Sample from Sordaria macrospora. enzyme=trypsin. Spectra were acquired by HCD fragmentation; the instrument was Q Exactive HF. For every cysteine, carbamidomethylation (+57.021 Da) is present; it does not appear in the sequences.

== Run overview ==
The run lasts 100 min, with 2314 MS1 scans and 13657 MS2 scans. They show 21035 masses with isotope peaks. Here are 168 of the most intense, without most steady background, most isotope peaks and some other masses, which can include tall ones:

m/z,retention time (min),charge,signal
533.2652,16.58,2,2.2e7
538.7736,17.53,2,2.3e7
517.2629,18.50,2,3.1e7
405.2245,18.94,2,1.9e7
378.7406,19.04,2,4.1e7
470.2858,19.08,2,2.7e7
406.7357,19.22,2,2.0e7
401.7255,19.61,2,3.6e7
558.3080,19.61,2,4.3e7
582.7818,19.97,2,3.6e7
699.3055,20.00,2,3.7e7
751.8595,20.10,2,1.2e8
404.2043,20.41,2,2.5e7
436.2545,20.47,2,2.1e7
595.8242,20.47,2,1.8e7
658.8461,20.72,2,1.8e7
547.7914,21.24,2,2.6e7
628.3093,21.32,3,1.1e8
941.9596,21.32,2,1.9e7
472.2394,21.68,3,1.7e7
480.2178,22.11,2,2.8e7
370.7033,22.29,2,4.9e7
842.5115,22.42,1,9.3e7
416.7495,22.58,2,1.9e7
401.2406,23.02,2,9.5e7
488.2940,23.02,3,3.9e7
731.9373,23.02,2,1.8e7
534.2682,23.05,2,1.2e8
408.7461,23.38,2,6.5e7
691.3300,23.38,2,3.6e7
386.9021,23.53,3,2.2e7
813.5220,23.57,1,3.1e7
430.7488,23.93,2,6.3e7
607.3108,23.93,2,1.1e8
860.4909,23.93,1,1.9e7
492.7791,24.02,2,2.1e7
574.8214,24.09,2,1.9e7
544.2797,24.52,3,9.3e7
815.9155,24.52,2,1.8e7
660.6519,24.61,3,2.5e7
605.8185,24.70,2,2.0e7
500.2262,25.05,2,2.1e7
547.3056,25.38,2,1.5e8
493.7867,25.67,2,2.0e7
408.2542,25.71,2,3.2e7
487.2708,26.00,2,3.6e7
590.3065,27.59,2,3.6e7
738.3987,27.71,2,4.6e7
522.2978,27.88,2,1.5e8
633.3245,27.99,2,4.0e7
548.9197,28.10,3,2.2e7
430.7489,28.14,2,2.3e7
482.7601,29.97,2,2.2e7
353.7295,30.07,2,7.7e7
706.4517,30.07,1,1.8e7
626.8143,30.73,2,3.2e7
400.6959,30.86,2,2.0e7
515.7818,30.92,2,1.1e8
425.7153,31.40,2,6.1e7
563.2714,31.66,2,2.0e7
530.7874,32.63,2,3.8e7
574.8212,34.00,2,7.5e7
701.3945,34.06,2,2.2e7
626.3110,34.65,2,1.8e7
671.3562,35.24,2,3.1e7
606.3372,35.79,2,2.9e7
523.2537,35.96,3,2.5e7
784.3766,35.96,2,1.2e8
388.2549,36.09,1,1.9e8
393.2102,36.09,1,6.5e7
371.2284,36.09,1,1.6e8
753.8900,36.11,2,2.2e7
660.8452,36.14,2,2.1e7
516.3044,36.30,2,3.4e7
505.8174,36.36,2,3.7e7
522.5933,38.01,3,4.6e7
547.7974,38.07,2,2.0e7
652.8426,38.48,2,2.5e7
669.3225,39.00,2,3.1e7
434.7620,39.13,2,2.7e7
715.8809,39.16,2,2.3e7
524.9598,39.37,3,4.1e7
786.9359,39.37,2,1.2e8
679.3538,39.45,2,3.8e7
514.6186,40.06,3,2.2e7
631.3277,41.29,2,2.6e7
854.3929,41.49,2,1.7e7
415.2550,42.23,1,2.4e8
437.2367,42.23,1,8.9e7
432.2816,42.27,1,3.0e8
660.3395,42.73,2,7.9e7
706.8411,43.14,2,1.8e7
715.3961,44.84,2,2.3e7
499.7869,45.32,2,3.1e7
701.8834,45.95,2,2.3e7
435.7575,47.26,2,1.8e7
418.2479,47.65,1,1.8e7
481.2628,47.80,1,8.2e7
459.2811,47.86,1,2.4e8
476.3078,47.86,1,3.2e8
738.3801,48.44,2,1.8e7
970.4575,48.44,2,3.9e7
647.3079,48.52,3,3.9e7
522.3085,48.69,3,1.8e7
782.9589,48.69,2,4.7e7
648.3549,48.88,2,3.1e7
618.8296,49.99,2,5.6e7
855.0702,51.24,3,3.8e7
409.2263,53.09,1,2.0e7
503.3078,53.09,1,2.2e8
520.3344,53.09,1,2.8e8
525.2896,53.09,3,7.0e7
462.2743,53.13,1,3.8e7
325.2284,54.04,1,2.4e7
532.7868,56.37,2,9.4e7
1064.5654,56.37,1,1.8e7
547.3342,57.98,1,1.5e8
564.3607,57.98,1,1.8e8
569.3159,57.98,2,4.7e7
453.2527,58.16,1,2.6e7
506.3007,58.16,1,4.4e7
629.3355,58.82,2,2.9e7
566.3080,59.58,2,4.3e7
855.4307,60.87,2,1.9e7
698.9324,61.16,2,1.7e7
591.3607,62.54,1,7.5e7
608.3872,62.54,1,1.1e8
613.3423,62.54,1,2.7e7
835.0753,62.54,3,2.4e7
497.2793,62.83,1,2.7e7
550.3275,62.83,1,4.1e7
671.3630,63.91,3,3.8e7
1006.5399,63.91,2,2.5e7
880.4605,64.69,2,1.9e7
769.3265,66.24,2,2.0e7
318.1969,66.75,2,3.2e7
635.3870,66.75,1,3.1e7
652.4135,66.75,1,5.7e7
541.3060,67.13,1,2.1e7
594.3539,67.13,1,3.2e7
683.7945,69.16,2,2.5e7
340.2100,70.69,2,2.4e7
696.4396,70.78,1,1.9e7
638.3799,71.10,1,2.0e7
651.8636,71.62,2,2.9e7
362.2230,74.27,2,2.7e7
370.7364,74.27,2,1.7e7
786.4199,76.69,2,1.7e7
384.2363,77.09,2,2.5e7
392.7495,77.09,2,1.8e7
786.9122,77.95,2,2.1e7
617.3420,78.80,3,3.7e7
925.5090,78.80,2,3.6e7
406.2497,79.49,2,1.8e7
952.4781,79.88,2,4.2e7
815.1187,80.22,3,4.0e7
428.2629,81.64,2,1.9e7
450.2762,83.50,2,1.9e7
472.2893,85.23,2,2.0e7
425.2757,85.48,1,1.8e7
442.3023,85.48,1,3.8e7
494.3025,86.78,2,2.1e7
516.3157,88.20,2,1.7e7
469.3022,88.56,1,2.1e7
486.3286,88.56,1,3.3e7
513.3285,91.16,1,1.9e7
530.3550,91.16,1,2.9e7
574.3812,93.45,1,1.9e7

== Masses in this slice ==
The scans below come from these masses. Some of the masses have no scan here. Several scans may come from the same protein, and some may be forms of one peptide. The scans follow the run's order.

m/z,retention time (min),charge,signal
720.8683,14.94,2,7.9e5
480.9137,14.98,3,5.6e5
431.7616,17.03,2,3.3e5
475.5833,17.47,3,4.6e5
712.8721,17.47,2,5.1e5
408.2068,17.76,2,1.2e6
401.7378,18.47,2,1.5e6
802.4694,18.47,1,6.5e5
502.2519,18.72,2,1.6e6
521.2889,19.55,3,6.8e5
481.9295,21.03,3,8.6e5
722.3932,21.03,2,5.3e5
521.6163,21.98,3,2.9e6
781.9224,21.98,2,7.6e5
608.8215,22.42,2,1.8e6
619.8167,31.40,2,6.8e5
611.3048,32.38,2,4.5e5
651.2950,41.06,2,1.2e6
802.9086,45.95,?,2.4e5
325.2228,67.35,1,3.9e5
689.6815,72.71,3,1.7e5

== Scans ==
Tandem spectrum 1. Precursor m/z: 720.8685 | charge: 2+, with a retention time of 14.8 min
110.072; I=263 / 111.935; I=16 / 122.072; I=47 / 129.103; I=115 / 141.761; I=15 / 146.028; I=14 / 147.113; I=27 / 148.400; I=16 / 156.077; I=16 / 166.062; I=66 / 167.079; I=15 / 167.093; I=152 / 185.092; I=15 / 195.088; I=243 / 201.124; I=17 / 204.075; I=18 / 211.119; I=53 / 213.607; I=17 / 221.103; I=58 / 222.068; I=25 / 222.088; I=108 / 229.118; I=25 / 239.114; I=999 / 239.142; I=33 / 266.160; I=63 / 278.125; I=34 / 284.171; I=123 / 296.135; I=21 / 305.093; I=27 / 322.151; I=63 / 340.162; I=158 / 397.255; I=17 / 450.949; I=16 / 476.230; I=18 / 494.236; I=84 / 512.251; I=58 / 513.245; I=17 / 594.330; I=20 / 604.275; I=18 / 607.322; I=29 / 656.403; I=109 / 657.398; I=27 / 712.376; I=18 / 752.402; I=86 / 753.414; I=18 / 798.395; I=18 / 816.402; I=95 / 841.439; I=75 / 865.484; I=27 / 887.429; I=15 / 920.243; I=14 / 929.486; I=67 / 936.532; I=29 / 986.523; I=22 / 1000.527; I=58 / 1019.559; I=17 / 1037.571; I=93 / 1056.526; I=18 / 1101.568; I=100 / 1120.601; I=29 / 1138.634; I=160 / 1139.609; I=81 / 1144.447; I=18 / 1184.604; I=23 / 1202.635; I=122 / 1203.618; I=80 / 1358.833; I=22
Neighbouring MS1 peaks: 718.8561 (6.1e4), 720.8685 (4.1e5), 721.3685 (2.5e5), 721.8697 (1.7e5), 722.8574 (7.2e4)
Possible peptides:
1) THTTAISANM(ox)LHK (0.99)
Source protein: Phenylalanine--tRNA ligase alpha subunit (SMACR_09396, A0A8S8ZH54)
Ions assigned: 110.072 [immonium H]; 129.103 [y1-H2O]; 147.113 [y1]; 201.124 [internal-IS]; 211.119 [a2]; 221.103 [b2-H2O]; 239.114 [b2]; 266.160 [y2-H2O]; 284.171 [y2]; 322.151 [b3-H2O]; 340.162 [b3]; 397.255 [y3]; 494.236 [b5-H2O]; 512.251 [b5]; 607.322 [b6-H2O]; 752.402 [y7-CH4SO]; 798.395 [y7-H2O]; 816.402 [y7]; 865.484 [y8-CH4SO]; 929.486 [y8]; 936.532 [y9-CH4SO]; 1000.527 [y9]; 1037.571 [y10-CH4SO]; 1101.568 [y10]; 1184.604 [y11-H2O]; 1202.635 [y11]

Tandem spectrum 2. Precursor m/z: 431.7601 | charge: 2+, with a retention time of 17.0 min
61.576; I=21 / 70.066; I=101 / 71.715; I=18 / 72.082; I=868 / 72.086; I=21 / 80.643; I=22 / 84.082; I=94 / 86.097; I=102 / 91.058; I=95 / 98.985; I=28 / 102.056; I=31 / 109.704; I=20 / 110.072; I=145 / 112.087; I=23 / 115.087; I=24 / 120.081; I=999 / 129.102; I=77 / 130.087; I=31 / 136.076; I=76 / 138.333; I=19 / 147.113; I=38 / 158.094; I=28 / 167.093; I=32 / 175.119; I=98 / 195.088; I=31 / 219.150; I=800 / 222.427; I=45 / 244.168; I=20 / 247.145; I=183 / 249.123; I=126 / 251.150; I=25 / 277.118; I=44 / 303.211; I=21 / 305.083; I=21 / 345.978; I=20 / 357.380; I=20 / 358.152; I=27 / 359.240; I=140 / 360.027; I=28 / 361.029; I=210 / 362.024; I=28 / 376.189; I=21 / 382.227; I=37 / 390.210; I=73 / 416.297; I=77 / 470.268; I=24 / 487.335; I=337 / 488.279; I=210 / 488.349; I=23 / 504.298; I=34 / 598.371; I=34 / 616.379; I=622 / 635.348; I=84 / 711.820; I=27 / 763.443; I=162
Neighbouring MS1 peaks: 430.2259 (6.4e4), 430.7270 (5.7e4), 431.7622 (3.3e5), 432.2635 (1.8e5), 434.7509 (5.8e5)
Possible peptides:
1) VFEALRK (0.99)
Source protein: Phenylalanine--tRNA ligase alpha subunit (SMACR_09396, A0A8S8ZH54)
Ions assigned: 72.082 [immonium V]; 84.082 [immonium K-NH3]; 86.097 [immonium L/I]; 102.056 [immonium E]; 112.087 [immonium R-NH3]; 120.081 [immonium F]; 129.102 [y1-H2O]; 130.087 [y1-NH3]; 147.113 [y1]; 219.150 [a2]; 244.168 [y4 2+]; 247.145 [b2]; 249.123 [internal-FE-CO]; 277.118 [internal-FE]; 303.211 [y2]; 376.189 [b3]; 382.227 [y6 2+]; 416.297 [y3]; 487.335 [y4]; 598.371 [y5-H2O]; 616.379 [y5]; 763.443 [y6]

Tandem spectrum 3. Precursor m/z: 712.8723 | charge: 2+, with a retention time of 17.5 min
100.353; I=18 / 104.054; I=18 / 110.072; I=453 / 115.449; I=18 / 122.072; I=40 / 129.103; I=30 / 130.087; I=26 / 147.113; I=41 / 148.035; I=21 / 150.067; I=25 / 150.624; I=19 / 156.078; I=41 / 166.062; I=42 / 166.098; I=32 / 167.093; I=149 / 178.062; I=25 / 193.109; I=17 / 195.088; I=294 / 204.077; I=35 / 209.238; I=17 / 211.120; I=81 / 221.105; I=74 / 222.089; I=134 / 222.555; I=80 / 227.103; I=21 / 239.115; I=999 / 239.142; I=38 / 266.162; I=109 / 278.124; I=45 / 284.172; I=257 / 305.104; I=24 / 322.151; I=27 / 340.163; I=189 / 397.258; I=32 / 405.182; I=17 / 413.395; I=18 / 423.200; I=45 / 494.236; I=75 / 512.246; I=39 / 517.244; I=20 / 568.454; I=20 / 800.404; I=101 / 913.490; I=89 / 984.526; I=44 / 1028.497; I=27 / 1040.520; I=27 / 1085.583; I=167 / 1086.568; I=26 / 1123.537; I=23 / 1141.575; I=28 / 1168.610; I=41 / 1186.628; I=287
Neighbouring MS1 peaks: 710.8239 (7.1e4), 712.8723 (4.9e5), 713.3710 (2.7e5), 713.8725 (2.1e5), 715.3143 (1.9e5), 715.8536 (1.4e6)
Compared with scan 1, this peptide measures about 15.99 Da lighter. Recurring here: that scan's b2, b3, b5, y1, y2 and y3. Shifted by that mass: that scan's y7 to 800.404, y8 to 913.490, y9 to 984.526, y10 to 1085.583, y11 to 1186.628.
Possible peptides:
1) THTTAISANMLHK (0.99)
Source protein: Phenylalanine--tRNA ligase alpha subunit (SMACR_09396, A0A8S8ZH54)
Ions assigned: 104.054 [immonium M]; 110.072 [immonium H]; 129.103 [y1-H2O]; 130.087 [y1-NH3]; 147.113 [y1]; 211.120 [a2]; 221.105 [b2-H2O]; 239.115 [b2]; 266.162 [y2-H2O]; 284.172 [y2]; 322.151 [b3-H2O]; 340.163 [b3]; 397.258 [y3]; 423.200 [b4-H2O]; 494.236 [b5-H2O]; 512.246 [b5]; 800.404 [y7]; 913.490 [y8]; 984.526 [y9]; 1028.497 [b10]; 1085.583 [y10]; 1123.537 [b11-H2O]; 1141.575 [b11]; 1168.610 [y11-H2O]; 1186.628 [y11]

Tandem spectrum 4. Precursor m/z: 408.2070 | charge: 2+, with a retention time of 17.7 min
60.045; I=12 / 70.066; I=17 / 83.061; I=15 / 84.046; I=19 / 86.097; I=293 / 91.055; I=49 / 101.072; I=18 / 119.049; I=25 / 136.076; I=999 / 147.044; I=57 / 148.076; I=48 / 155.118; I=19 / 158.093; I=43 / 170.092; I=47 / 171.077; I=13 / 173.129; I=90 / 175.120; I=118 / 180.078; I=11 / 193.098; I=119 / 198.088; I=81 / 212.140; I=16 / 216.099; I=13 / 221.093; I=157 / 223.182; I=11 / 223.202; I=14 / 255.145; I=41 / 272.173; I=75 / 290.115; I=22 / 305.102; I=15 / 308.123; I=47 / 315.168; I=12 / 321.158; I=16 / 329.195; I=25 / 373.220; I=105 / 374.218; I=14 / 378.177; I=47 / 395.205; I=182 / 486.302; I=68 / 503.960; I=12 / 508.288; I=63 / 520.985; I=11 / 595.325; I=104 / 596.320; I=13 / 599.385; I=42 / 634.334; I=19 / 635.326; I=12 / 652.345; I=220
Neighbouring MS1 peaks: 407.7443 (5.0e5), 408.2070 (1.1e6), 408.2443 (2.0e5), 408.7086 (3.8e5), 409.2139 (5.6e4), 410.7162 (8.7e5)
Possible peptides:
1) YGSIGYR (0.99)
Source protein: Phenylalanine--tRNA ligase alpha subunit (SMACR_09396, A0A8S8ZH54)
Ions assigned: 60.045 [immonium S]; 86.097 [immonium L/I]; 136.076 [immonium Y]; 158.093 [y1-NH3]; 175.120 [y1]; 193.098 [a2]; 221.093 [b2]; 290.115 [b3-H2O]; 308.123 [b3]; 315.168 [internal-GSIG]; 321.158 [y2-NH3]; 378.177 [y3-NH3]; 395.205 [y3]; 508.288 [y4]; 595.325 [y5]; 634.334 [y6-H2O]; 652.345 [y6]

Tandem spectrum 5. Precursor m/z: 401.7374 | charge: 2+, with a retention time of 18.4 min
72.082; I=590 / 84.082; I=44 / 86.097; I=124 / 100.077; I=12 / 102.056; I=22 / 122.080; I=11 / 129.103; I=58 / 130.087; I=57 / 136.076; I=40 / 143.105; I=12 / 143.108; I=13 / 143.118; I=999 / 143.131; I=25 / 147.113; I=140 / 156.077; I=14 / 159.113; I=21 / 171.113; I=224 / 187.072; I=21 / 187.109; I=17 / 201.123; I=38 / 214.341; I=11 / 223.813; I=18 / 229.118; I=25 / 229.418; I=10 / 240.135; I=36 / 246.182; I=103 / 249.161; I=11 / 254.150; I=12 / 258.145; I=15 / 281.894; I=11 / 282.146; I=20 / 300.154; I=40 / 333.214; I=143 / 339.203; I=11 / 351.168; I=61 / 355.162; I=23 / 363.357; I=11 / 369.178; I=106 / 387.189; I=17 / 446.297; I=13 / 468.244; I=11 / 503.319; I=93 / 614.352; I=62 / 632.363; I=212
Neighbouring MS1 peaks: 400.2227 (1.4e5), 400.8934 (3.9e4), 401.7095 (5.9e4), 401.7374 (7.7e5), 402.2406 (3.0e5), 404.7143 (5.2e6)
Possible peptides:
1) AVEGLSVK (0.99)
Source protein: Phenylalanine--tRNA ligase alpha subunit (SMACR_09396, A0A8S8ZH54)
Ions assigned: 72.082 [immonium V]; 84.082 [immonium K-NH3]; 86.097 [immonium L/I]; 102.056 [immonium E]; 129.103 [y1-H2O]; 130.087 [y1-NH3]; 143.118 [a2]; 147.113 [y1]; 159.113 [internal-SV-CO]; 171.113 [b2]; 187.072 [internal-EG]; 187.109 [internal-SV]; 201.123 [internal-LS]; 229.118 [internal-VE]; 240.135 [internal-GLS-H2O]; 246.182 [y2]; 258.145 [internal-GLS]; 282.146 [b3-H2O]; 300.154 [b3]; 333.214 [y3]; 387.189 [internal-EGLS]; 446.297 [y4]; 503.319 [y5]; 614.352 [y6-H2O]; 632.363 [y6]

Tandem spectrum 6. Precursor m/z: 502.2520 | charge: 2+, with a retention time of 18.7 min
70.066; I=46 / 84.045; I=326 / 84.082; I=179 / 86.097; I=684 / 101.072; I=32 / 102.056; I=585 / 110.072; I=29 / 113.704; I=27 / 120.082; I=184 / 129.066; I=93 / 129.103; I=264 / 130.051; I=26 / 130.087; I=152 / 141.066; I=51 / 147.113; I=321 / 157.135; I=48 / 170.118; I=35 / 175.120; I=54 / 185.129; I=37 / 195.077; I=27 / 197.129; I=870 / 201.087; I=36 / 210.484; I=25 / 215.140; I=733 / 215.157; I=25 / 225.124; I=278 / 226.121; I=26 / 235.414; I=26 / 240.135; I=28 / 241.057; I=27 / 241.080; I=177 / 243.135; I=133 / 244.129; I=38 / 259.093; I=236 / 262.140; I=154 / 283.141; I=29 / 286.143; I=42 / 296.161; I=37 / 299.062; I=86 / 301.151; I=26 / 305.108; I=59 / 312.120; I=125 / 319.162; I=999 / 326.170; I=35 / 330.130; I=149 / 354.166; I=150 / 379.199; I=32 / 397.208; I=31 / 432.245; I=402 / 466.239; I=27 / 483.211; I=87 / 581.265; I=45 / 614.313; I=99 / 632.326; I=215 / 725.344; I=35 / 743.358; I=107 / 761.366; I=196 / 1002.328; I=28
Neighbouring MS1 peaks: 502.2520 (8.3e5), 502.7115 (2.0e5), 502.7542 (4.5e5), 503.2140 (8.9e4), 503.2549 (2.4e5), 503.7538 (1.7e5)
Possible peptides:
1) ELEEAIGDK (0.99)
Source protein: Phenylalanine--tRNA ligase alpha subunit (SMACR_09396, A0A8S8ZH54)
Ions assigned: 84.045 [immonium E-H2O]; 84.082 [immonium K-NH3]; 86.097 [immonium L/I]; 102.056 [a1]; 129.103 [y1-H2O]; 130.087 [y1-NH3]; 147.113 [y1]; 157.135 [internal-AI-CO]; 185.129 [internal-AI]; 201.087 [internal-EA]; 215.140 [a2]; 225.124 [b2-H2O]; 241.080 [internal-EE-H2O]; 243.135 [b2]; 244.129 [y2-H2O]; 259.093 [internal-EE]; 262.140 [y2]; 286.143 [internal-IGD]; 301.151 [y3-H2O]; 312.120 [internal-EEA-H2O]; 319.162 [y3]; 330.130 [internal-EEA]; 354.166 [b3-H2O]; 432.245 [y4]; 483.211 [b4-H2O]; 614.313 [y6-H2O]; 632.326 [y6]; 743.358 [y7-H2O]; 761.366 [y7]

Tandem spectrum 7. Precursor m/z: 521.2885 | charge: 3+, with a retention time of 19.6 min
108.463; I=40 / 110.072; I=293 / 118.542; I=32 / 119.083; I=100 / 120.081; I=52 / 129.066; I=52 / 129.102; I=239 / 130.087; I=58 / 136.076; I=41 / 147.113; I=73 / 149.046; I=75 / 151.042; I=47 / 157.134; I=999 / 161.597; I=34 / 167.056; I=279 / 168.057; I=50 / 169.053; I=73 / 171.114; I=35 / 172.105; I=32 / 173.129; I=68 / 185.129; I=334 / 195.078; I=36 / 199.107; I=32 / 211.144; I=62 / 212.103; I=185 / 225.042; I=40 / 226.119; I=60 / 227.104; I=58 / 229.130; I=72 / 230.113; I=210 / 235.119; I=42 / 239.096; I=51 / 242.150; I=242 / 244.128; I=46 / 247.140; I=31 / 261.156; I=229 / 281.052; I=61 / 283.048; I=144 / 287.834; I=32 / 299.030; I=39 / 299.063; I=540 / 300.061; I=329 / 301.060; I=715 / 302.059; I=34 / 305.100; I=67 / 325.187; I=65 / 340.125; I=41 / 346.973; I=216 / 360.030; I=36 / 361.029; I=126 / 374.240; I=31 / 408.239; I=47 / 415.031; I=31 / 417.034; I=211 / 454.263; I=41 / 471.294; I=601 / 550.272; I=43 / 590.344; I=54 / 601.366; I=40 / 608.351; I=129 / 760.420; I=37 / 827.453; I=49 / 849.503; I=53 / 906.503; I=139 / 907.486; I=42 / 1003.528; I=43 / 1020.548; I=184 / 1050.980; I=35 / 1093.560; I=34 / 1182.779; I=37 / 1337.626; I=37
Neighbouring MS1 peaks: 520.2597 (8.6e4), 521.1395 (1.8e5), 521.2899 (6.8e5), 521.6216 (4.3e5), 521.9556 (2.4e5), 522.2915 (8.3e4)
Possible peptides:
1) ALGATQNGGALHPLNK (0.99)
Source protein: Phenylalanine--tRNA ligase alpha subunit (SMACR_09396, A0A8S8ZH54)
Ions assigned: 110.072 [immonium H]; 129.102 [y1-H2O]; 130.087 [y1-NH3]; 147.113 [y1]; 157.134 [a2]; 185.129 [b2]; 212.103 [internal-GAT-H2O]; 230.113 [internal-GAT]; 242.150 [b3]; 244.128 [y2-NH3]; 261.156 [y2]; 325.187 [internal-PLN]; 374.240 [y3]; 454.263 [y4-NH3]; 471.294 [y4]; 608.351 [y5]; 849.503 [y8]; 1003.528 [y10-NH3]; 1020.548 [y10]

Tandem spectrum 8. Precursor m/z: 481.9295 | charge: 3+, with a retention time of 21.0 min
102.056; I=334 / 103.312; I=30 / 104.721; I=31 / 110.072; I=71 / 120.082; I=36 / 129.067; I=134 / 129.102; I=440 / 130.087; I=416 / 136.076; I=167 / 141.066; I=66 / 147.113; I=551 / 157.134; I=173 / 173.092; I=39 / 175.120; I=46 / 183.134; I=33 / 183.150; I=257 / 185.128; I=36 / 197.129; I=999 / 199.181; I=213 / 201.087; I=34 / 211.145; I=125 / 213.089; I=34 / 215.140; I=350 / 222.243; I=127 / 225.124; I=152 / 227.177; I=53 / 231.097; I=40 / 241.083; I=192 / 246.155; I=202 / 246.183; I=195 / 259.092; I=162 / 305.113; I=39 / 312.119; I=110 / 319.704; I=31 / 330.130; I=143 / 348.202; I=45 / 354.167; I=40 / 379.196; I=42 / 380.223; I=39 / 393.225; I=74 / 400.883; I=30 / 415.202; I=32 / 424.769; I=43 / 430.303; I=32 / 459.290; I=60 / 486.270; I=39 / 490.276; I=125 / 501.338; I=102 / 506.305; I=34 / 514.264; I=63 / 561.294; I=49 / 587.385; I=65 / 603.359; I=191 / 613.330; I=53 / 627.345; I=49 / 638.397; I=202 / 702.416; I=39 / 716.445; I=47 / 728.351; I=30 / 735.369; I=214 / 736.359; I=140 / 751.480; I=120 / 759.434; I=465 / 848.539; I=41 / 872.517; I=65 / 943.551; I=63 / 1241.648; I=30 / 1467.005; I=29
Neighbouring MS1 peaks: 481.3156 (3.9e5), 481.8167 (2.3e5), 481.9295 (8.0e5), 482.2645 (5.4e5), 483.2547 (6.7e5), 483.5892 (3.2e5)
Compared with scan 6, the neutral mass is about 440.28 Da heavier. The peaks in common include scan 6's y1. Moved by the same mass: scan 6's y2 to 702.416 (y6 here), y3 to 759.434 (y7 here), y4 to 872.517 (y8 here).
Possible peptides:
1) ELEEAIGDKNVVK (0.99)
Source protein: Phenylalanine--tRNA ligase alpha subunit (SMACR_09396, A0A8S8ZH54)
Ions assigned: 102.056 [a1]; 129.102 [y1-H2O]; 130.087 [y1-NH3]; 147.113 [y1]; 215.140 [a2]; 225.124 [b2-H2O]; 246.183 [y2]; 312.119 [internal-EEA-H2O]; 330.130 [internal-EEA]; 354.167 [b3-H2O]; 380.223 [y7 2+]; 459.290 [y4]; 587.385 [y5]; 702.416 [y6]; 759.434 [y7]; 872.517 [y8]; 943.551 [y9]

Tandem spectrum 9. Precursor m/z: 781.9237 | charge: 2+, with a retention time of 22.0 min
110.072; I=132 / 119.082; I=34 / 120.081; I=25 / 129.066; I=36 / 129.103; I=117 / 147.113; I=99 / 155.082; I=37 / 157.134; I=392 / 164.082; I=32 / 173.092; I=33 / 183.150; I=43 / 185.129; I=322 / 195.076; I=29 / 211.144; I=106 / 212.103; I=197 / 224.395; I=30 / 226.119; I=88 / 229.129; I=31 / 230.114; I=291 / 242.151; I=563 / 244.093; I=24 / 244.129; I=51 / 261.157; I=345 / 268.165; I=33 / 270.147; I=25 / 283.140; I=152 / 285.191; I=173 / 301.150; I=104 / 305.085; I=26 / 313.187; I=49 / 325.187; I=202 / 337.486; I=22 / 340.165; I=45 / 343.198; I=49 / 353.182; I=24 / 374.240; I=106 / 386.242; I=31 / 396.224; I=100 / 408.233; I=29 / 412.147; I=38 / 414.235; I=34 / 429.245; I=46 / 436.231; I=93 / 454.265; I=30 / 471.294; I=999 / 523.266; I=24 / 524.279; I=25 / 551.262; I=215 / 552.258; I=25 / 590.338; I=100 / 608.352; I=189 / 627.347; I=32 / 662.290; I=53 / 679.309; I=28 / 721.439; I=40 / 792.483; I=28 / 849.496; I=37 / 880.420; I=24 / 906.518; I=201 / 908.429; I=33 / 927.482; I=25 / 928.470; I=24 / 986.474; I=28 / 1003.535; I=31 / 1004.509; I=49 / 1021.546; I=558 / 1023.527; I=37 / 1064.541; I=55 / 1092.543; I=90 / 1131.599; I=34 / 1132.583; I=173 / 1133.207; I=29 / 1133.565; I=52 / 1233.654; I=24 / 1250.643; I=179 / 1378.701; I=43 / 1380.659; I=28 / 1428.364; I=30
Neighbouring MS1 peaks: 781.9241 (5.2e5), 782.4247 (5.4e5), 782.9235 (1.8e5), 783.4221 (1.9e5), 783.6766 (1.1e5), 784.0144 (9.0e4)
Compared with scan 7, this peptide measures about 0.99 Da heavier. Recurring here: that scan's b2, b3, y1, y2, y3, y4, y5 and y8. Shifted by that mass: scan 7's y10 to 1021.546.
Possible peptides:
1) ALGATQN(deam)GGALHPLNK (0.99)
Source protein: Phenylalanine--tRNA ligase alpha subunit (SMACR_09396, A0A8S8ZH54)
Ions assigned: 110.072 [immonium H]; 129.066 [internal-GA]; 129.103 [y1-H2O]; 147.113 [y1]; 155.082 [internal-AT-H2O]; 157.134 [a2]; 173.092 [internal-AT]; 183.150 [internal-PL-CO]; 185.129 [b2]; 211.144 [internal-PL]; 212.103 [internal-TQ-H2O]; 230.114 [internal-TQ]; 242.151 [b3]; 244.093 [internal-QN(deam)]; 244.129 [y2-NH3]; 261.157 [y2]; 283.140 [internal-ATQ-H2O]; 285.191 [a4]; 301.150 [internal-ATQ]; 313.187 [b4]; 325.187 [internal-PLN]; 343.198 [internal-LGAT]; 374.240 [y3]; 386.242 [a5]; 396.224 [b5-H2O]; 414.235 [b5]; 454.265 [y4-NH3]; 471.294 [y4]; 524.279 [b6-H2O]; 608.352 [y5]; 721.439 [y6]; 792.483 [y7]; 849.496 [y8]; 906.518 [y9]; 1004.509 [y10-NH3]; 1021.546 [y10]; 1092.543 [b12]; 1132.583 [y11-NH3]; 1250.643 [y12]; 1378.701 [y14]

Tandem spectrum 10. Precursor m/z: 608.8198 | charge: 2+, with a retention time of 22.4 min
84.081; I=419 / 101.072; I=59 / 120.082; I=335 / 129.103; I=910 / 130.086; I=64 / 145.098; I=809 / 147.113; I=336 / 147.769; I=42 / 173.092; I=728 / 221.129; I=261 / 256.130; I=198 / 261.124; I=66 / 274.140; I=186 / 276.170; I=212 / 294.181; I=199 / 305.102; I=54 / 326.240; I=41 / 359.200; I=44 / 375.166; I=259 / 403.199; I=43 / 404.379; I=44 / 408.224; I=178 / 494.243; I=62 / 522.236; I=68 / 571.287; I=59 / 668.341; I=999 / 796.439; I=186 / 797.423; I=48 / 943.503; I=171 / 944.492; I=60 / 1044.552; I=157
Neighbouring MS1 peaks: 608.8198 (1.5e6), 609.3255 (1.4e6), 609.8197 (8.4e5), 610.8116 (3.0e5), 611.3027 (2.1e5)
Possible peptides:
1) TATFKPYNFK (0.90)
Source protein: Phenylalanine--tRNA ligase alpha subunit (SMACR_09396, A0A8S8ZH54)
Ions assigned: 84.081 [immonium K-NH3]; 120.082 [immonium F]; 129.103 [y1-H2O]; 130.086 [y1-NH3]; 145.098 [a2]; 147.113 [y1]; 173.092 [b2]; 256.130 [b3-H2O]; 261.124 [internal-PY]; 274.140 [b3]; 276.170 [y2-H2O]; 294.181 [y2]; 375.166 [internal-PYN]; 403.199 [b4-H2O]; 408.224 [y3]; 522.236 [internal-PYNF]; 571.287 [y4]; 668.341 [y5]; 796.439 [y6]; 943.503 [y7]; 1044.552 [y8]

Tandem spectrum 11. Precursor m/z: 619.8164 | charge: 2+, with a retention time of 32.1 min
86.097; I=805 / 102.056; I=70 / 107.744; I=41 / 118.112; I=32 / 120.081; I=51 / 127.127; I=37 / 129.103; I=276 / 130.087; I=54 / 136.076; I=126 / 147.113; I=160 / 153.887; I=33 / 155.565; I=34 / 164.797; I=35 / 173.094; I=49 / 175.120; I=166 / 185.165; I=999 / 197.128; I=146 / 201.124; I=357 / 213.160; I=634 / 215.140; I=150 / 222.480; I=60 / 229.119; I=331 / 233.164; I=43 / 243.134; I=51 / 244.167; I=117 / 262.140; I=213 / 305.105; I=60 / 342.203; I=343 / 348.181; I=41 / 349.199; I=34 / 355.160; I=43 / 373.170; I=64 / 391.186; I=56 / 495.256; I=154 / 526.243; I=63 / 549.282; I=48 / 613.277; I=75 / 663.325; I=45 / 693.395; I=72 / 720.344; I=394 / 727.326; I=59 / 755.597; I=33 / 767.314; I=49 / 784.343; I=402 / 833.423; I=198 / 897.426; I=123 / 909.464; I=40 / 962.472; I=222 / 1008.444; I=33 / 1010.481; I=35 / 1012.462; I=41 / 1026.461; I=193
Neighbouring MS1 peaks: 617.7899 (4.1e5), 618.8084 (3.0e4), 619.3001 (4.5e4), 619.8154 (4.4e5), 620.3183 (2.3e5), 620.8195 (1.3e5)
Possible peptides:
1) LVEIGNSGM(ox)FR (0.99)
Source protein: Phenylalanine--tRNA ligase alpha subunit (SMACR_09396, A0A8S8ZH54)
Ions assigned: 86.097 [immonium L/I]; 102.056 [immonium E]; 120.081 [immonium F]; 175.120 [y1]; 185.165 [a2]; 201.124 [internal-VE-CO]; 213.160 [b2]; 215.140 [internal-EI-CO]; 229.119 [internal-VE]; 243.134 [internal-EI]; 342.203 [b3]; 355.160 [y6-H2O 2+]; 526.243 [y4]; 549.282 [y5-CH4SO]; 613.277 [y5]; 663.325 [y6-CH4SO]; 720.344 [y7-CH4SO]; 727.326 [y6]; 767.314 [y7-NH3]; 784.343 [y7]; 833.423 [y8-CH4SO]; 897.426 [y8]; 962.472 [y9-CH4SO]; 1026.461 [y9]

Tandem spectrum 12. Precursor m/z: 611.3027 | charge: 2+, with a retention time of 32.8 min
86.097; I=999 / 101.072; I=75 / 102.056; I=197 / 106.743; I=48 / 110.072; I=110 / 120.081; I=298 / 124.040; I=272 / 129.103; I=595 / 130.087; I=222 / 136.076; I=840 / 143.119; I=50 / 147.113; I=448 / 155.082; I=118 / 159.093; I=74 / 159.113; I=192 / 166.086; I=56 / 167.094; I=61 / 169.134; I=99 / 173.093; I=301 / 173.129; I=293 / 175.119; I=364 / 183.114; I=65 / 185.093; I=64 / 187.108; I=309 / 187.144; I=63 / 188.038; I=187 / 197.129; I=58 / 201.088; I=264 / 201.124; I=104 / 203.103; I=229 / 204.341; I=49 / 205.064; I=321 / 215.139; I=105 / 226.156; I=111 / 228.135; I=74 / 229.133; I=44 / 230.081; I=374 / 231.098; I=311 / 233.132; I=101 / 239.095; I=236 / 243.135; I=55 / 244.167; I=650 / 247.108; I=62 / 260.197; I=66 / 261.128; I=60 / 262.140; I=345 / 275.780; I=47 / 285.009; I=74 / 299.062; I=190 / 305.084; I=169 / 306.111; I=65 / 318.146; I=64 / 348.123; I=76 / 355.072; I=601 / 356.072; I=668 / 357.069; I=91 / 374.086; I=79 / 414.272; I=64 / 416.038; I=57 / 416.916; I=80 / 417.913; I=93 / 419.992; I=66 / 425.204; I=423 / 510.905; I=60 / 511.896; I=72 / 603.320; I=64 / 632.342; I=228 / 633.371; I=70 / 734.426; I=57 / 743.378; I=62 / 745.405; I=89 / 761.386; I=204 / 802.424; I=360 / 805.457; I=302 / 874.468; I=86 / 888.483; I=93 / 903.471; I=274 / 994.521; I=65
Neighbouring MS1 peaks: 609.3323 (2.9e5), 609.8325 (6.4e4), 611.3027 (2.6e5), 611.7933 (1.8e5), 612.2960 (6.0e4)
Possible peptides:
1) AEM(ox)LESMGLPK (0.90)
Source protein: Phenylalanine--tRNA ligase alpha subunit (SMACR_09396, A0A8S8ZH54)
Ions assigned: 86.097 [immonium L/I]; 102.056 [immonium E]; 129.103 [y1-H2O]; 130.087 [y1-NH3]; 147.113 [y1]; 173.093 [a2]; 201.088 [b2]; 226.156 [y2-H2O]; 244.167 [y2]; 348.123 [b3]; 414.272 [y4]; 632.342 [y6]; 743.378 [y7-H2O]; 761.386 [y7]; 874.468 [y8]

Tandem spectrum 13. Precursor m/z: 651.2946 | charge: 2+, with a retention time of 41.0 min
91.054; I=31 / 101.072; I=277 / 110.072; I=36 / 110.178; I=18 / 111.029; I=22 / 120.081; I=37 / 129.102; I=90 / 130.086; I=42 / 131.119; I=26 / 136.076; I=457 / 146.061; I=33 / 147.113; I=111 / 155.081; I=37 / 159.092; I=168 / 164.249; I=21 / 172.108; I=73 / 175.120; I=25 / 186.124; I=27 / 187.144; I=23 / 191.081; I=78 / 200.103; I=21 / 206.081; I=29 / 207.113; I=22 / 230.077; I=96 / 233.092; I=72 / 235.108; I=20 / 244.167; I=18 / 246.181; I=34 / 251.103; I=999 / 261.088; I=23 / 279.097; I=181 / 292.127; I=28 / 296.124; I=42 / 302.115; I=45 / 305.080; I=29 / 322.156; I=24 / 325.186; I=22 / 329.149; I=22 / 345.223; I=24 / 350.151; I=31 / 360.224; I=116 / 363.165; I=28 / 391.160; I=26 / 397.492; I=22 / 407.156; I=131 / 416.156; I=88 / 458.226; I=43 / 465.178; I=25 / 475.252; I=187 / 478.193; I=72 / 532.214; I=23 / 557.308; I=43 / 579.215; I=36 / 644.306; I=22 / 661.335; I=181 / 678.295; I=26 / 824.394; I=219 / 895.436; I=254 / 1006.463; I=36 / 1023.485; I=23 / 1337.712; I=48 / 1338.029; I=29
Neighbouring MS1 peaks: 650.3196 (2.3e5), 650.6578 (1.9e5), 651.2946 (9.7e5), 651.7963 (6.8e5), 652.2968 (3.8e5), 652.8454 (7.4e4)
Possible peptides:
1) DYQAYWDNVK (0.99)
Source protein: Phenylalanine--tRNA ligase alpha subunit (SMACR_09396, A0A8S8ZH54)
Ions assigned: 101.072 [immonium Q]; 129.102 [y1-H2O]; 130.086 [y1-NH3]; 136.076 [immonium Y]; 147.113 [y1]; 159.092 [immonium W]; 172.108 [internal-QA-CO]; 200.103 [internal-QA]; 207.113 [internal-AY-CO]; 230.077 [internal-DN]; 235.108 [internal-AY]; 246.181 [y2]; 251.103 [a2]; 261.088 [b2-H2O]; 279.097 [b2]; 292.127 [internal-YQ]; 302.115 [internal-WD]; 322.156 [internal-YW-CO]; 350.151 [internal-YW]; 360.224 [y3]; 363.165 [internal-YQA]; 407.156 [b3]; 416.156 [internal-WDN]; 458.226 [y4-NH3]; 465.178 [internal-YWD]; 475.252 [y4]; 478.193 [b4]; 579.215 [internal-YWDN]; 644.306 [y5-NH3]; 661.335 [y5]; 824.394 [y6]; 895.436 [y7]; 1006.463 [y8-NH3]; 1023.485 [y8]

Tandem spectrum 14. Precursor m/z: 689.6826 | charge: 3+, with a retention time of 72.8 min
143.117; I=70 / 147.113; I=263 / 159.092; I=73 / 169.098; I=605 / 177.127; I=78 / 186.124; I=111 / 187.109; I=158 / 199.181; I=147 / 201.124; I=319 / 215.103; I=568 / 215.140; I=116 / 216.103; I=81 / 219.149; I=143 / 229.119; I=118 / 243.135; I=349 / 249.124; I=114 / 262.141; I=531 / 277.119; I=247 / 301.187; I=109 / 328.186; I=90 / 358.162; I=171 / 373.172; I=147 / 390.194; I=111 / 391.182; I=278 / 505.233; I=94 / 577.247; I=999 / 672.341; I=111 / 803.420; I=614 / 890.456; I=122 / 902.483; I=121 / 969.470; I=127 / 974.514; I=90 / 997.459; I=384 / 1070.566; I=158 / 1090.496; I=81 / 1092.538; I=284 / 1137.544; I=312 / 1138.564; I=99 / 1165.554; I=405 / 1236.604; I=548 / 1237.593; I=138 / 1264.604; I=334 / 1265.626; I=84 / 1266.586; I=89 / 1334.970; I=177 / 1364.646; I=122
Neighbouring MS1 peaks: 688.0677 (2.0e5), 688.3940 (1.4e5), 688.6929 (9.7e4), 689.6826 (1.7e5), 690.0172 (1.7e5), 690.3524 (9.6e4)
Possible peptides: no reliable match

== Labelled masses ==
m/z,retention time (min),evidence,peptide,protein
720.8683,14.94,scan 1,THTTAISANM(ox)LHK,Phenylalanine--tRNA ligase alpha subunit (A0A8S8ZH54)
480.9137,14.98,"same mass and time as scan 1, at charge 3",THTTAISANM(ox)LHK,Phenylalanine--tRNA ligase alpha subunit (A0A8S8ZH54)
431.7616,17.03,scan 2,VFEALRK,Phenylalanine--tRNA ligase alpha subunit (A0A8S8ZH54)
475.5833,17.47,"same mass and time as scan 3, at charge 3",THTTAISANMLHK,Phenylalanine--tRNA ligase alpha subunit (A0A8S8ZH54)
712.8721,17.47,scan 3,THTTAISANMLHK,Phenylalanine--tRNA ligase alpha subunit (A0A8S8ZH54)
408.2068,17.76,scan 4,YGSIGYR,Phenylalanine--tRNA ligase alpha subunit (A0A8S8ZH54)
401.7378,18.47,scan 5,AVEGLSVK,Phenylalanine--tRNA ligase alpha subunit (A0A8S8ZH54)
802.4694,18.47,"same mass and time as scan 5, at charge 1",AVEGLSVK,Phenylalanine--tRNA ligase alpha subunit (A0A8S8ZH54)
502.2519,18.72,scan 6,ELEEAIGDK,Phenylalanine--tRNA ligase alpha subunit (A0A8S8ZH54)
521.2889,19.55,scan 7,ALGATQNGGALHPLNK,Phenylalanine--tRNA ligase alpha subunit (A0A8S8ZH54)
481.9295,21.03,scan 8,ELEEAIGDKNVVK,Phenylalanine--tRNA ligase alpha subunit (A0A8S8ZH54)
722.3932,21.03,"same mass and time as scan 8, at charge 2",ELEEAIGDKNVVK,Phenylalanine--tRNA ligase alpha subunit (A0A8S8ZH54)
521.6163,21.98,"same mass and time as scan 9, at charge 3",ALGATQN(deam)GGALHPLNK,Phenylalanine--tRNA ligase alpha subunit (A0A8S8ZH54)
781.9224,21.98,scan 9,ALGATQN(deam)GGALHPLNK,Phenylalanine--tRNA ligase alpha subunit (A0A8S8ZH54)
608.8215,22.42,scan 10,TATFKPYNFK,Phenylalanine--tRNA ligase alpha subunit (A0A8S8ZH54)
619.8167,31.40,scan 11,LVEIGNSGM(ox)FR,Phenylalanine--tRNA ligase alpha subunit (A0A8S8ZH54)
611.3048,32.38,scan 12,AEM(ox)LESMGLPK,Phenylalanine--tRNA ligase alpha subunit (A0A8S8ZH54)
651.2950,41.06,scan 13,DYQAYWDNVK,Phenylalanine--tRNA ligase alpha subunit (A0A8S8ZH54)
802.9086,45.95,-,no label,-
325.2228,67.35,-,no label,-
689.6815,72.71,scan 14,no label,-

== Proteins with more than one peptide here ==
- Scans 1, 2, 3, 4, 5, 6, 7, 8, 9, 10, 11, 12 and 13: 11 peptides of Phenylalanine--tRNA ligase alpha subunit (SMACR_09396, A0A8S8ZH54). These scans cover residues 85-112, 210-235, 304-313, 321-327, 342-354 and 449-470 of its 520 residues.